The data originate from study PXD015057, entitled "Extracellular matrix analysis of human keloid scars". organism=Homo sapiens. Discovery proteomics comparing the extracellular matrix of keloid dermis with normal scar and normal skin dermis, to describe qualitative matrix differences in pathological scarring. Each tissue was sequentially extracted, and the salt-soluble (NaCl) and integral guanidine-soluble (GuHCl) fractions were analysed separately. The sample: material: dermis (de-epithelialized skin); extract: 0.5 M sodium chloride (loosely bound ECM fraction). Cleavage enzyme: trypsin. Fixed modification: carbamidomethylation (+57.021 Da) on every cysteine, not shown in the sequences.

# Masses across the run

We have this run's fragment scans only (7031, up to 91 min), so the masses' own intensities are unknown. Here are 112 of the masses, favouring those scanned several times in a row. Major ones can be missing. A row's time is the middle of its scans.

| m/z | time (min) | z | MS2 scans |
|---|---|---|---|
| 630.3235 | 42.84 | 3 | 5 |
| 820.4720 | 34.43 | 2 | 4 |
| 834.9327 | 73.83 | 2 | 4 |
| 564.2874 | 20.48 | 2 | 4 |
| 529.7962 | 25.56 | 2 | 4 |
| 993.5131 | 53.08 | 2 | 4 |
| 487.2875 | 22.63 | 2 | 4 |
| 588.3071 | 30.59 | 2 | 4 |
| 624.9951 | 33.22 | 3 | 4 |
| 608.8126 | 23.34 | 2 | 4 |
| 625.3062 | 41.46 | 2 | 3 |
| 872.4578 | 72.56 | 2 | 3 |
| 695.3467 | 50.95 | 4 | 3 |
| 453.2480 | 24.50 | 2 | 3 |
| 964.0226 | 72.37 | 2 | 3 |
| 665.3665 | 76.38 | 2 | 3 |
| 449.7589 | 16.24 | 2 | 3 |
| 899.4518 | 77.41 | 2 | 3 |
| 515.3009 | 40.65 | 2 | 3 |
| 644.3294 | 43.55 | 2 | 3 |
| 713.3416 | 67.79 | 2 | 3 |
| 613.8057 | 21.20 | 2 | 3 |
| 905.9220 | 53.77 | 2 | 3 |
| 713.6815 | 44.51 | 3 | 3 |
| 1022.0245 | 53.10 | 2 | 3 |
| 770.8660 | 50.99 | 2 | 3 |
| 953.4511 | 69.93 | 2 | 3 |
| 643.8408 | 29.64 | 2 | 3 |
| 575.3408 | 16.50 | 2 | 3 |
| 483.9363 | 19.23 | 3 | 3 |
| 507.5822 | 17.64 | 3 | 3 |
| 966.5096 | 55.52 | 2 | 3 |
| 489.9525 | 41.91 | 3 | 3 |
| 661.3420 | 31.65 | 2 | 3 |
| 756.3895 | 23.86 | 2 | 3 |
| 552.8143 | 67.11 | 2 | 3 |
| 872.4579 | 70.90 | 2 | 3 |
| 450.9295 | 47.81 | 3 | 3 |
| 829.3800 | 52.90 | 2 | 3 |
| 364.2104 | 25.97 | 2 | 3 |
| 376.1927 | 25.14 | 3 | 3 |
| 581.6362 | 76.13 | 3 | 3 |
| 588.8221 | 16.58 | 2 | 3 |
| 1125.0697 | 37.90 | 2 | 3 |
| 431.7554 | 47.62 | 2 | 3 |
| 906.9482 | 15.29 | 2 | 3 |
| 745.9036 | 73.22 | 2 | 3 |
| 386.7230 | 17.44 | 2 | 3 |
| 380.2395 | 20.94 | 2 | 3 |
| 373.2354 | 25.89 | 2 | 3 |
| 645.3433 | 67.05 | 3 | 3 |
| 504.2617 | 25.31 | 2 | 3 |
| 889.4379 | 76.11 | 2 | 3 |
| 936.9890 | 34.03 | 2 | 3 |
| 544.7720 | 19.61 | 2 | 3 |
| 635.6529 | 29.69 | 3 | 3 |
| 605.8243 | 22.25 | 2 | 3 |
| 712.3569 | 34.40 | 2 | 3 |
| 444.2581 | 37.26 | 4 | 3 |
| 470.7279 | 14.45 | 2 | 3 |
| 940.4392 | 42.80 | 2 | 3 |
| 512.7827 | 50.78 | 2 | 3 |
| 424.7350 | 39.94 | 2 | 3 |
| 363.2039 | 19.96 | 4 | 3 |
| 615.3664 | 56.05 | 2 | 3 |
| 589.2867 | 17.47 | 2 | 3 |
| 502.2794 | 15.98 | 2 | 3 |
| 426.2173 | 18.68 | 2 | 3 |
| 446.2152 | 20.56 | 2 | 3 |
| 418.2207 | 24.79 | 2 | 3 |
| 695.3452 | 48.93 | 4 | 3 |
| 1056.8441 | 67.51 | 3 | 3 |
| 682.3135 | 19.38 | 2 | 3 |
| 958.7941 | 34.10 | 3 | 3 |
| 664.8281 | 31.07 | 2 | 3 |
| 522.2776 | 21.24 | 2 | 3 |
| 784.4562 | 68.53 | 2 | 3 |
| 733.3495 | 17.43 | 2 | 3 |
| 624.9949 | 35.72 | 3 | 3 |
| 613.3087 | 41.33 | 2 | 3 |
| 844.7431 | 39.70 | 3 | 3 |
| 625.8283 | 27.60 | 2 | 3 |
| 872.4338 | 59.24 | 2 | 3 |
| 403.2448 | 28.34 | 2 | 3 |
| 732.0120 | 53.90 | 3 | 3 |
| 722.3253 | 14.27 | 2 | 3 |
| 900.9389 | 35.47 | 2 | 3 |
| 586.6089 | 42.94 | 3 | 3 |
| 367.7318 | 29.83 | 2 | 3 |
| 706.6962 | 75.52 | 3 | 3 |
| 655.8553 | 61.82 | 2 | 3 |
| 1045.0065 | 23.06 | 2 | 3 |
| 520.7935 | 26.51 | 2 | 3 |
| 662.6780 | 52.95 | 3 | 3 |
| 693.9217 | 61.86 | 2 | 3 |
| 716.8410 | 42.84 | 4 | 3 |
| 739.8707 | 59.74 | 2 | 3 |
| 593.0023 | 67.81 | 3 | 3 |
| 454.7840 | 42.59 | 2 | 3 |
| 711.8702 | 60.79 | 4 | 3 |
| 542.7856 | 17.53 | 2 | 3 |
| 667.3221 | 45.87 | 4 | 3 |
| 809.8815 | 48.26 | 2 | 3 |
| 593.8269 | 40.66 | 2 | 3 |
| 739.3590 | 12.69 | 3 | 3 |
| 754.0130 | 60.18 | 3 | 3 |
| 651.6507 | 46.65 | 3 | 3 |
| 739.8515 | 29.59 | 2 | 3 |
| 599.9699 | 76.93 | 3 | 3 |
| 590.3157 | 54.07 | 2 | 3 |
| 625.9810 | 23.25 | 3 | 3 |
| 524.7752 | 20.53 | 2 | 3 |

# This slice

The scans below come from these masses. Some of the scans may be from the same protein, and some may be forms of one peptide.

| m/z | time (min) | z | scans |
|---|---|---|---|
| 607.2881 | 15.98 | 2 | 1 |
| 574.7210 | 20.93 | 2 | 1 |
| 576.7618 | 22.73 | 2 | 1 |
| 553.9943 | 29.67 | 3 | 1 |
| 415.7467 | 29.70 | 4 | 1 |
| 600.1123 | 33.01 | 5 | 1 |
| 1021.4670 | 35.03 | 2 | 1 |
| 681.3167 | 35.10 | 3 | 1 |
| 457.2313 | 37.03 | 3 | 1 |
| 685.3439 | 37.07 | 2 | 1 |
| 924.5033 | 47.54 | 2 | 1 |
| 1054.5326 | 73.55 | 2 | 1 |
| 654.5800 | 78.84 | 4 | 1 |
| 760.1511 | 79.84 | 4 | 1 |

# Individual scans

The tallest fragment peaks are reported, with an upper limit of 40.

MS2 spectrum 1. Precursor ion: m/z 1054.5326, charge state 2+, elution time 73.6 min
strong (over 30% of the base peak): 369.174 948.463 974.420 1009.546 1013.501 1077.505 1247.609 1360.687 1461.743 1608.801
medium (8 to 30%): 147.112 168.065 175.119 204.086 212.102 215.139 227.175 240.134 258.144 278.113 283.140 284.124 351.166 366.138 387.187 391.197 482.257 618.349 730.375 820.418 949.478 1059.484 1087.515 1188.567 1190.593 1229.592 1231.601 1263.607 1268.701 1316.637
Potential peptides:
1) EGVTIFTLGIEGASDTQLEK - 0.90
Peaks accounted for: 147.112: y1, 215.139: internal-TI, 258.144: a3, 369.174: b4-H2O, 387.187: b4, 482.257: b5-H2O, 618.349: y5, 730.375: b7-H2O, 948.463: y9, 1059.484: y10-H2O, 1077.505: y10, 1190.593: y11, 1229.592: y12-H2O, 1247.609: y12, 1360.687: y13, 1461.743: y14, 1608.801: y15

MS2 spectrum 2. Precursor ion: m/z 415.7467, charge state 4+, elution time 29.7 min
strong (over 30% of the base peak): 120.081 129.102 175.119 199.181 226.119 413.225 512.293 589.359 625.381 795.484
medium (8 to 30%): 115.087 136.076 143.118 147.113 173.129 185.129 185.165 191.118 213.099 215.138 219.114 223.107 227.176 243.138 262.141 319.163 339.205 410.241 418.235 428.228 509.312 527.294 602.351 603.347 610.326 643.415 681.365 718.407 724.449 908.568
Potential peptides:
1) KNQGVPQIAVLVTHR - 0.99
Peaks accounted for: 175.119: y1, 226.119: b2-NH3, 339.205: internal-PQI, 410.241: internal-PQIA, 413.225: y3, 428.228: b4, 509.312: internal-PQIAV, 512.293: y4, 527.294: b5, 625.381: y5, 724.449: y6, 795.484: y7, 908.568: y8

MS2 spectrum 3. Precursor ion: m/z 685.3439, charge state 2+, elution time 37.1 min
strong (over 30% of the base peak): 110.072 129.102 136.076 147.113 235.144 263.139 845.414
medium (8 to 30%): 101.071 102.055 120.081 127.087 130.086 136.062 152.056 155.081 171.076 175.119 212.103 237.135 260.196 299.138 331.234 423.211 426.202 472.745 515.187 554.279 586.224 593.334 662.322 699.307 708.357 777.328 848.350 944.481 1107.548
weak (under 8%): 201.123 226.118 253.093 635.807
Potential peptides:
1) VYYVHDFDALK - 0.99
Peaks accounted for: 110.072: imm. H, 120.081: imm. F, 129.102: y1-H2O, 130.086: y1-NH3, 136.076: imm. Y, 147.113: y1, 235.144: a2, 237.135: internal-VH, 253.093: internal-HD, 260.196: y2, 263.139: b2, 331.234: y3, 423.211: y7++, 426.202: b3, 472.745: y8++, 515.187: internal-HDFD, 554.279: y9++, 593.334: y5, 635.807: y10++, 662.322: b5, 708.357: y6, 845.414: y7, 944.481: y8, 1107.548: y9

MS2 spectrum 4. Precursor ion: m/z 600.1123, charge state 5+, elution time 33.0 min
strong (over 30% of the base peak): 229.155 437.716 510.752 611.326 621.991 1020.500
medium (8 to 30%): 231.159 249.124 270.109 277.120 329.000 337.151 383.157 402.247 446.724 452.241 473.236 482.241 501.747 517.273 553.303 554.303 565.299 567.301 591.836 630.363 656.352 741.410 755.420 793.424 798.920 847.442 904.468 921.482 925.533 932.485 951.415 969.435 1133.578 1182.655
Potential peptides: unassigned

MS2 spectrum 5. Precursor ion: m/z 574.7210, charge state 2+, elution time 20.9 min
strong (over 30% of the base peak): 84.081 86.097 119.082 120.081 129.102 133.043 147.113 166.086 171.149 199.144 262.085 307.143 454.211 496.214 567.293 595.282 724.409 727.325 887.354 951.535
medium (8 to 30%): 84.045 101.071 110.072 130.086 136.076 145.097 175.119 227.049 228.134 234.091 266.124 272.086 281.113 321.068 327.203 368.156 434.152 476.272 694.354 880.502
Potential peptides:
1) TCCCLFCK - 0.99
Peaks accounted for: 84.081: imm. K-NH3, 86.097: imm. L/I, 120.081: imm. F, 129.102: y1-H2O, 130.086: y1-NH3, 133.043: imm. C(cam), 147.113: y1, 234.091: a2, 262.085: b2, 307.143: y2, 434.152: internal-CCL, 454.211: y3, 567.293: y4, 727.325: y5, 887.354: y6
Probable co-eluting peptide: VVAGVANALAHK (2+, m/z 575.34): 199.144: b2, 327.203: b4, 724.409: y7, 880.502: y9, 951.535: y10

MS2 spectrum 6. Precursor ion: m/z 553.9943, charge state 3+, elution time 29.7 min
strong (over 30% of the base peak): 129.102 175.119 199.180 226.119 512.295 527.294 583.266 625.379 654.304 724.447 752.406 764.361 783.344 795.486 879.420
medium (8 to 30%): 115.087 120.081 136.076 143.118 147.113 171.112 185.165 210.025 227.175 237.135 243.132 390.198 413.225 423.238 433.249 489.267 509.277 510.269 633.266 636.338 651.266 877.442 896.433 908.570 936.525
The same neutral mass as scan 2, at another charge and at about the same time. Recurring here: that scan's b5, y1, y3, y4, y5, y6, y7 and y8.
Potential peptides:
1) KNQGVPQIAVLVTHR - 0.99
Peaks accounted for: 175.119: y1, 226.119: b2-NH3, 413.225: y3, 433.249: b8++, 510.269: b5-NH3, 512.295: y4, 527.294: b5, 625.379: y5, 724.447: y6, 752.406: b7, 795.486: y7, 908.570: y8, 936.525: b9
Probable co-eluting peptide: KCSTSSLLEACTFR (3+, m/z 553.93): 423.238: y3, 583.266: y4, 654.304: y5, 764.361: b7, 783.344: y6, 877.442: b8, 896.433: y7

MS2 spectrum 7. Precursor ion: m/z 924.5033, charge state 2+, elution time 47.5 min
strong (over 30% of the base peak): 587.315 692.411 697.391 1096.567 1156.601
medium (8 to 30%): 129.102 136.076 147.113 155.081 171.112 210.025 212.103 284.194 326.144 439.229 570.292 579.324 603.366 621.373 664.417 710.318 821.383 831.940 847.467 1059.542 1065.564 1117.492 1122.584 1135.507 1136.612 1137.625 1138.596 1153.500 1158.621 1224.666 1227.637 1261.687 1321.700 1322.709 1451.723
Potential peptides:
1) VALLSHAPPDFLPNTQK - 0.99
Peaks accounted for: 129.102: y1-H2O, 147.113: y1, 171.112: b2, 212.103: internal-PN, 284.194: b3, 570.292: y5-NH3, 587.315: y5, 603.366: b6-H2O, 621.373: b6, 664.417: a7, 692.411: b7, 847.467: y7, 1059.542: y9, 1138.596: y10-H2O, 1156.601: y10, 1227.637: y11, 1261.687: b12, 1451.723: y13

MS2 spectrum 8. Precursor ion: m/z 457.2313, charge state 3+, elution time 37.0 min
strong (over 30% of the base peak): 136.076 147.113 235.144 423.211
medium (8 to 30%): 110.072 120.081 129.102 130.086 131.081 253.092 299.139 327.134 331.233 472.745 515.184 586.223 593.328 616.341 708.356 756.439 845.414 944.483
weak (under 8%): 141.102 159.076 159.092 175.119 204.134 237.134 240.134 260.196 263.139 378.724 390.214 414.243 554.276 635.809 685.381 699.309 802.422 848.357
Same neutral mass as scan 3, at another charge and at about the same time. Recurring here: that scan's y5, y6, y7, y7++, y8, y8++, y9++ and y10++.
Potential peptides:
1) VYYVHDFDALK - 0.99
Peaks accounted for: 110.072: imm. H, 120.081: imm. F, 129.102: y1-H2O, 130.086: y1-NH3, 136.076: imm. Y, 147.113: y1, 235.144: a2, 237.134: internal-VH, 253.092: internal-HD, 260.196: y2, 263.139: b2, 299.139: internal-YY-CO, 327.134: internal-YY, 331.233: y3, 423.211: y7++, 472.745: y8++, 515.184: internal-HDFD, 554.276: y9++, 593.328: y5, 635.809: y10++, 708.356: y6, 845.414: y7, 944.483: y8

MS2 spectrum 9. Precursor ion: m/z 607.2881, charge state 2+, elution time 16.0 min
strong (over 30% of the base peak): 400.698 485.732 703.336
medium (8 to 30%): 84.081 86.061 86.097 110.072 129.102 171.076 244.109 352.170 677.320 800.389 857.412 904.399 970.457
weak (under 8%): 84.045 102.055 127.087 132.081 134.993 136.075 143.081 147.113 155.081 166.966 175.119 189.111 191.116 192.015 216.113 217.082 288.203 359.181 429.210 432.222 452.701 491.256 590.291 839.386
Potential peptides:
1) GWP(+15.99)GPP(+15.99)GTP(+15.99)GSR - 0.40
2) anything else - 0.60
Peaks accounted for: 127.087: internal-GP-CO, 143.081: internal-P(+15.99)G-CO, 155.081: internal-GP, 171.076: internal-P(+15.99)G, 175.119: y1, 216.113: a2, 244.109: b2, 352.170: y7++, 400.698: y8++, 429.210: y9++, 432.222: y4, 485.732: y10++, 590.291: y6, 703.336: y7, 800.389: y8, 857.412: y9, 970.457: y10

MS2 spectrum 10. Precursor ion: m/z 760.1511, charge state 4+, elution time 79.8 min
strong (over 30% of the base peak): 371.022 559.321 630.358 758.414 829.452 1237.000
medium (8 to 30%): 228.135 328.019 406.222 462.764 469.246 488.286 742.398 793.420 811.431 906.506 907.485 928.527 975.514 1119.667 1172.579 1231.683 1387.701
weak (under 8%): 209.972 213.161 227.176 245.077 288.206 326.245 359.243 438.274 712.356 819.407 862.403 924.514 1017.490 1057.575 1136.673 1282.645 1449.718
Potential peptides:
1) INTGTPQVLLVLTDGQSQDEVAQAAEALR - 0.99
Peaks accounted for: 213.161: internal-VL, 227.176: internal-LL, 228.135: b2, 245.077: internal-DE, 288.206: y2, 326.245: internal-VLL, 359.243: y3, 406.222: y8-H2O++, 438.274: internal-PQVL, 469.246: b5-H2O, 488.286: y4, 559.321: y5, 630.358: y6, 712.356: b7, 758.414: y7, 793.420: b8-H2O, 811.431: b8, 829.452: y8, 906.506: b9-H2O, 907.485: b9-NH3, 924.514: b9, 928.527: y9, 1057.575: y10, 1136.673: b11, 1172.579: y11, 1282.645: y12-H2O, 1387.701: y13

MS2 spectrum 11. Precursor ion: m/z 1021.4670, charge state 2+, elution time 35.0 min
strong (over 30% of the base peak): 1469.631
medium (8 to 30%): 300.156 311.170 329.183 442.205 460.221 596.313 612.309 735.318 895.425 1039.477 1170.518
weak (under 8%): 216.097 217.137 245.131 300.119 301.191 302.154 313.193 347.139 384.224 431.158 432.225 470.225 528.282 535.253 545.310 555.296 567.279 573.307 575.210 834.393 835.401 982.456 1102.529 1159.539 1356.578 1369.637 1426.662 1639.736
Potential peptides:
1) MISAGLP(+15.99)GEMGSPGEP(+15.99)GPP(+15.99)GR - 0.25
2) MISAGLP(+15.99)GEMGSP(+15.99)GEP(+15.99)GPPGR - 0.25
3) MISAGLP(+15.99)GEMGSP(+15.99)GEPGPP(+15.99)GR - 0.25
4) anything else - 0.25
The doubt is over which residue is modified.
Peaks accounted for, taking the likeliest candidate: 216.097: internal-SAG, 217.137: a2, 245.131: b2, 300.119: internal-P(+15.99)GE, 329.183: internal-ISAG, 431.158: internal-P(+15.99)GEM, 432.225: a5, 460.221: b5, 545.310: a6, 555.296: b6-H2O, 573.307: b6, 575.210: internal-P(+15.99)GEMGS, 612.309: y6, 735.318: y15++, 895.425: y9, 982.456: y10, 1039.477: y11, 1170.518: y12, 1356.578: y14, 1469.631: y15, 1639.736: y17

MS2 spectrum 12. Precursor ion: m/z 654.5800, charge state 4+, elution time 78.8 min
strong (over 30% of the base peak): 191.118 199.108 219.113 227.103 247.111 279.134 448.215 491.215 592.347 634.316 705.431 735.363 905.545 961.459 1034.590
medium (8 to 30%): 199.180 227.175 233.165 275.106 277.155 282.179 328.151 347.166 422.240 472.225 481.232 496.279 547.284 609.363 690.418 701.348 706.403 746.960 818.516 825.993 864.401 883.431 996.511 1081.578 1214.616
Potential peptides:
1) AFLGALLDHFEITPEPETSVTGDR - 0.90
Peaks accounted for: 191.118: a2, 219.113: b2, 328.151: internal-TPE, 347.166: y3, 448.215: y4, 472.225: y9-H2O++, 481.232: y9++, 547.284: y5, 634.316: y6, 701.348: y13++, 735.363: y7, 864.401: y8, 961.459: y9, 1214.616: b11

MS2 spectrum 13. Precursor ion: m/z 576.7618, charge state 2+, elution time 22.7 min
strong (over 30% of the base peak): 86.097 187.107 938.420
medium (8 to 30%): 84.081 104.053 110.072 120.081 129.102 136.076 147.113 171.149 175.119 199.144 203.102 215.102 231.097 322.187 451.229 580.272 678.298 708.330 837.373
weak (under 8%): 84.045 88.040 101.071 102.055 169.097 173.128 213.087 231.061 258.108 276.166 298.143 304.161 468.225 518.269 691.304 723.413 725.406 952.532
Potential peptides:
1) DVTEQEFER - 0.99
Peaks accounted for: 84.045: imm. E-H2O, 88.040: a1, 101.071: imm. Q, 102.055: imm. E, 120.081: imm. F, 175.119: y1, 187.107: a2, 203.102: internal-TE-CO, 213.087: internal-TE-H2O, 215.102: b2, 231.097: internal-TE, 258.108: internal-EQ, 304.161: y2, 451.229: y3, 580.272: y4, 691.304: y5-NH3, 708.330: y5, 837.373: y6, 938.420: y7

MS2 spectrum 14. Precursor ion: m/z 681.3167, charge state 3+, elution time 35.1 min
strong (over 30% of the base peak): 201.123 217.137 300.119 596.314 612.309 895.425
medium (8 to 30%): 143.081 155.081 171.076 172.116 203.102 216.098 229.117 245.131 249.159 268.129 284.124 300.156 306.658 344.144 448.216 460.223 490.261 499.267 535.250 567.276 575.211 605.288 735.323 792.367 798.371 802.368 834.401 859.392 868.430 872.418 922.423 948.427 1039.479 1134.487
Potential peptides:
1) MISAGLP(+15.99)GEMGSPGEP(+15.99)GPP(+15.99)GR - 0.35
2) anything else - 0.65
Peaks accounted for: 143.081: internal-P(+15.99)G-CO, 155.081: internal-PG, 171.076: internal-P(+15.99)G, 201.123: internal-IS, 216.098: internal-SAG, 217.137: a2, 245.131: b2, 268.129: internal-P(+15.99)GP, 284.124: internal-PGE, 300.119: internal-P(+15.99)GE, 306.658: y6++, 448.216: y9++, 460.223: b5, 499.267: y5, 575.211: internal-P(+15.99)GEMGS, 612.309: y6, 735.323: y15++, 798.371: y8, 872.418: b9, 895.425: y9, 1039.479: y11

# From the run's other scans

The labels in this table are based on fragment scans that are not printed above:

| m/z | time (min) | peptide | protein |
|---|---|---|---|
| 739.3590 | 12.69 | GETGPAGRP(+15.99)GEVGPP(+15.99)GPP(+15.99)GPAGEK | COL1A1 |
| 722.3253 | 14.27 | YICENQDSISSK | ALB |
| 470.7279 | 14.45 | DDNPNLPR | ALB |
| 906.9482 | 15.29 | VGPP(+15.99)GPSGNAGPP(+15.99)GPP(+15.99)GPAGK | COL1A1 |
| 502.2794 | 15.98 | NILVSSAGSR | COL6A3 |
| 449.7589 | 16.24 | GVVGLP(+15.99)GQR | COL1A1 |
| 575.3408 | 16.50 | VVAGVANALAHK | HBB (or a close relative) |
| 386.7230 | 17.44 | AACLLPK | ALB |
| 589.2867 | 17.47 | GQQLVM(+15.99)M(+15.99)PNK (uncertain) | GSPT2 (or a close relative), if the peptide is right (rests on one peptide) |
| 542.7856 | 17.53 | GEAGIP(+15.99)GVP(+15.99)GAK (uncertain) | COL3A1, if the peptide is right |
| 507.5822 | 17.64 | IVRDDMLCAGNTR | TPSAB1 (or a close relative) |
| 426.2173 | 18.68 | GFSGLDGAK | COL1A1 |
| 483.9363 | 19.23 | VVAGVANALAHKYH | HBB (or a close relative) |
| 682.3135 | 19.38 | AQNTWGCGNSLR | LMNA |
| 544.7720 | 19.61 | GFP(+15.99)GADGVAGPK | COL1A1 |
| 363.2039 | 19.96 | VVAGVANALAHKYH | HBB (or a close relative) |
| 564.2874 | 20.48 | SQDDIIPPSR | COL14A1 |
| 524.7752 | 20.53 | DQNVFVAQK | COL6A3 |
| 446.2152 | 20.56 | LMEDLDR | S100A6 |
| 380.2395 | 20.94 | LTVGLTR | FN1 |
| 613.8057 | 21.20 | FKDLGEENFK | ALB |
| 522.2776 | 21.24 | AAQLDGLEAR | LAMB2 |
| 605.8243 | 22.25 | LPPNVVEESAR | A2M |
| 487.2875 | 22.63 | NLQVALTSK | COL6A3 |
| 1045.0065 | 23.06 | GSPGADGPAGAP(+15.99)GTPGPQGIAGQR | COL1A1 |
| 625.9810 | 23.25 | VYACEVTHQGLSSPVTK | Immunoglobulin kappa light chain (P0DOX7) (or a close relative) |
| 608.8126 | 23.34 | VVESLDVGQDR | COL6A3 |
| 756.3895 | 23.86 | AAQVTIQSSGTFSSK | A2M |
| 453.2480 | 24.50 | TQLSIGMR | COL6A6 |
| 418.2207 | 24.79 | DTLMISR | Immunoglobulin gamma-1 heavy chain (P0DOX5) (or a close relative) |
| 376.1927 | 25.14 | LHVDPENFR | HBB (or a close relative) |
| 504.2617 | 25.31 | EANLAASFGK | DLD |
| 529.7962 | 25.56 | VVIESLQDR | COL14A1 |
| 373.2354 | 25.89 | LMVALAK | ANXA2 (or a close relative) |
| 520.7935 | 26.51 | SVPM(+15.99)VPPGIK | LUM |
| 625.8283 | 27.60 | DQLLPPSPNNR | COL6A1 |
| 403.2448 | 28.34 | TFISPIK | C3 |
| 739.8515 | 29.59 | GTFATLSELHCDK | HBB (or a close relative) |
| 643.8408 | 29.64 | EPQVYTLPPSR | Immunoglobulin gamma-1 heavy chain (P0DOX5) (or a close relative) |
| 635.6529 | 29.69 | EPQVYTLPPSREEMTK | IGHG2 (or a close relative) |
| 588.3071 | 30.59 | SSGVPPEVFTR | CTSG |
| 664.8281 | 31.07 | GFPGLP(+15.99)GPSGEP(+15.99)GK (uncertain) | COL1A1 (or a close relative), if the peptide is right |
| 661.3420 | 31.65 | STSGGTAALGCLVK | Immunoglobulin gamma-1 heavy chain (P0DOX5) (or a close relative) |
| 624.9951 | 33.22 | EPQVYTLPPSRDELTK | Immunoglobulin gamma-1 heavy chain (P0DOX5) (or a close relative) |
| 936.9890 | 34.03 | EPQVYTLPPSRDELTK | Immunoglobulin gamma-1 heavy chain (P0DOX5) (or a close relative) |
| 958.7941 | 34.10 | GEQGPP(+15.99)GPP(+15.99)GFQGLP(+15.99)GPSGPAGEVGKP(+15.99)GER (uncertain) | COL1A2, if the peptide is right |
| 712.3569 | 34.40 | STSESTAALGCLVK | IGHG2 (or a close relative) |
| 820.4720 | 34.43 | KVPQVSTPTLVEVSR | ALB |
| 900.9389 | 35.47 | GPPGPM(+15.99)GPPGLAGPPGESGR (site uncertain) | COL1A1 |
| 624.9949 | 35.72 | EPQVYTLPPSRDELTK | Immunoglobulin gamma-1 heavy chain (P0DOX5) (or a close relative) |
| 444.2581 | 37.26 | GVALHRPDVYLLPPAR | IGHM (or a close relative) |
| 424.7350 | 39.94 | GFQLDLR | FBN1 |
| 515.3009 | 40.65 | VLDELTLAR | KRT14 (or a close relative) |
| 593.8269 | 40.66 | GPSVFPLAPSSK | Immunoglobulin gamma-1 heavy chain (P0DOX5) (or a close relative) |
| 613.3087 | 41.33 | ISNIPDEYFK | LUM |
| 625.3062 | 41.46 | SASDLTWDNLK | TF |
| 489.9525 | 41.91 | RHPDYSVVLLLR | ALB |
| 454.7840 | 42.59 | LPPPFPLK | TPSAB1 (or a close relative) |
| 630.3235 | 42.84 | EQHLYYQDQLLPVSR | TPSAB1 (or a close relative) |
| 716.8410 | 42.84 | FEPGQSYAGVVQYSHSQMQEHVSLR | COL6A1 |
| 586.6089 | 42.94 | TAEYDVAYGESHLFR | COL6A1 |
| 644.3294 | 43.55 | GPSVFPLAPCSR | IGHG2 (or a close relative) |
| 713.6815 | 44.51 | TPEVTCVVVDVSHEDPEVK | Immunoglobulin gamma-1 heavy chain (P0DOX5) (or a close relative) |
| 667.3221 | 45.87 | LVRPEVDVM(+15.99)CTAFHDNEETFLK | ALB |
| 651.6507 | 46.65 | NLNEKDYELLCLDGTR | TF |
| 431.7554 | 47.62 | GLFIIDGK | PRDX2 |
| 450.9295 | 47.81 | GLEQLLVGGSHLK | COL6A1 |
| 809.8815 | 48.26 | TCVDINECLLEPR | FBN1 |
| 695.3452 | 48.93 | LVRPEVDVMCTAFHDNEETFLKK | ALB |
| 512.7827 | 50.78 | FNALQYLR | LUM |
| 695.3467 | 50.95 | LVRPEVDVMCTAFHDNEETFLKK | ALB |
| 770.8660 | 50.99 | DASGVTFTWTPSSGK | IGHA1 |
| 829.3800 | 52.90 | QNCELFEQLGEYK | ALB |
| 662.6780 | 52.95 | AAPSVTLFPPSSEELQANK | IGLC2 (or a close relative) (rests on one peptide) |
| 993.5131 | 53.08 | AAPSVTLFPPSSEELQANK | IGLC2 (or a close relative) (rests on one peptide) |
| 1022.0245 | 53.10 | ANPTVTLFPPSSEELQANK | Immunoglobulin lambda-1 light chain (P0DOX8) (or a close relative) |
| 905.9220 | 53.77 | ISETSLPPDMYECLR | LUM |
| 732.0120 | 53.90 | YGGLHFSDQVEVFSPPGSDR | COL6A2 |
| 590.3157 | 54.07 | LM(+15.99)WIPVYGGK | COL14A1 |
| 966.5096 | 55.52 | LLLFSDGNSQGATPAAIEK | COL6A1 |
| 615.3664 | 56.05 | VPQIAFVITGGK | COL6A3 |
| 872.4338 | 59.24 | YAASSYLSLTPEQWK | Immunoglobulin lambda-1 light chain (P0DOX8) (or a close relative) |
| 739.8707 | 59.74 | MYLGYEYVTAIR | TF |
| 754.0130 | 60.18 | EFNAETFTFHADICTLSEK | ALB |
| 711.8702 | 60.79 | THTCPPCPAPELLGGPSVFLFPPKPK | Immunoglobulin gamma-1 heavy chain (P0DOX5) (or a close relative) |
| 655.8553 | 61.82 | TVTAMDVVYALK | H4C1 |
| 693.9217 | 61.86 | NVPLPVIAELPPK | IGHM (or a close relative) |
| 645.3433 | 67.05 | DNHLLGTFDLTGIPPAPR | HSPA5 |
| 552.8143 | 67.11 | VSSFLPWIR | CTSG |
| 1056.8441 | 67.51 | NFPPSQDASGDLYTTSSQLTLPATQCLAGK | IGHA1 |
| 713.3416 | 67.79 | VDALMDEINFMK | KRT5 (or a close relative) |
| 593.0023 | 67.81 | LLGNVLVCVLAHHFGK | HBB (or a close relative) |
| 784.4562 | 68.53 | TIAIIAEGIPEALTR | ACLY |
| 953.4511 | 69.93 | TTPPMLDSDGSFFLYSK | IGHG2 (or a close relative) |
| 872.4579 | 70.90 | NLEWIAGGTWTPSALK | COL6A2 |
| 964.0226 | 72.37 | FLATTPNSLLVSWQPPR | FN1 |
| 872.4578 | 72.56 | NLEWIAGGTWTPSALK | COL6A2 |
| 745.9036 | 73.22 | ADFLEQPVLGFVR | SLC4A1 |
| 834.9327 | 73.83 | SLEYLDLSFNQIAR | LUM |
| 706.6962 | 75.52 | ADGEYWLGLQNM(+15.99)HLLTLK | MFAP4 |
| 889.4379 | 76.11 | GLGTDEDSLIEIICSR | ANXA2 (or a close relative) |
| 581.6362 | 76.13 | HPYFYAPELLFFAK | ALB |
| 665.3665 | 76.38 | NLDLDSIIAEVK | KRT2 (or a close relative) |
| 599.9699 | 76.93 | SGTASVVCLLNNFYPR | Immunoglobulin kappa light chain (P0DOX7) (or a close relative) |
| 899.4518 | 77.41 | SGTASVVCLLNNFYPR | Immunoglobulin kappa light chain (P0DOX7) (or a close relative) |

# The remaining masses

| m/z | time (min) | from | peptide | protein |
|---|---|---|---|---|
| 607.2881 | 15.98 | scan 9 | GWP(+15.99)GPP(+15.99)GTP(+15.99)GSR (only a guess) | COL6A6, if the peptide is right |
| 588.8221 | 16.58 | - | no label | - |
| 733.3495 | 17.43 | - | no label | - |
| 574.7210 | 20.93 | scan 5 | TCCCLFCK | COL6A6 |
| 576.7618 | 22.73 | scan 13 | DVTEQEFER | COL6A6 |
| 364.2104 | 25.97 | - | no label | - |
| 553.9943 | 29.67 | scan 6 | KNQGVPQIAVLVTHR | COL6A6 |
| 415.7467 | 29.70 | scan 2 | KNQGVPQIAVLVTHR | COL6A6 |
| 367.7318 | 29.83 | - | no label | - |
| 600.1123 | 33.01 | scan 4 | no label | - |
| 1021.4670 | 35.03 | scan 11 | MISAGLP(+15.99)GEMGSPGEP(+15.99)GPP(+15.99)GR (only a guess) | COL6A6, if the peptide is right |
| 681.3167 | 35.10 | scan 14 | MISAGLP(+15.99)GEMGSPGEP(+15.99)GPP(+15.99)GR (only a guess) | COL6A6, if the peptide is right |
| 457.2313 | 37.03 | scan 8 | VYYVHDFDALK | COL6A6 |
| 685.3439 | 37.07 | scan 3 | VYYVHDFDALK | COL6A6 |
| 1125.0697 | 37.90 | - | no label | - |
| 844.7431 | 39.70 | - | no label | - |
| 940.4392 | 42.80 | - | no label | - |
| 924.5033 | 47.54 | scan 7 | VALLSHAPPDFLPNTQK | COL6A6 |
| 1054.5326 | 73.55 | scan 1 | EGVTIFTLGIEGASDTQLEK | COL6A6 |
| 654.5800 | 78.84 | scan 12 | AFLGALLDHFEITPEPETSVTGDR | COL6A6 |
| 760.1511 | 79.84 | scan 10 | INTGTPQVLLVLTDGQSQDEVAQAAEALR | COL6A6 |

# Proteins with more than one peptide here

- Scans 1, 2, 3, 5, 6, 7, 8, 10, 12 and 13: 8 peptides of Collagen alpha-6(VI) chain (COL6A6, A6NMZ7). These scans cover residues 328-342, 358-377, 590-600, 1098-1126, 1382-1389, 1767-1775 and 1986-2026 of its 2263 residues. Scans 9, 11 and 14 may belong here too.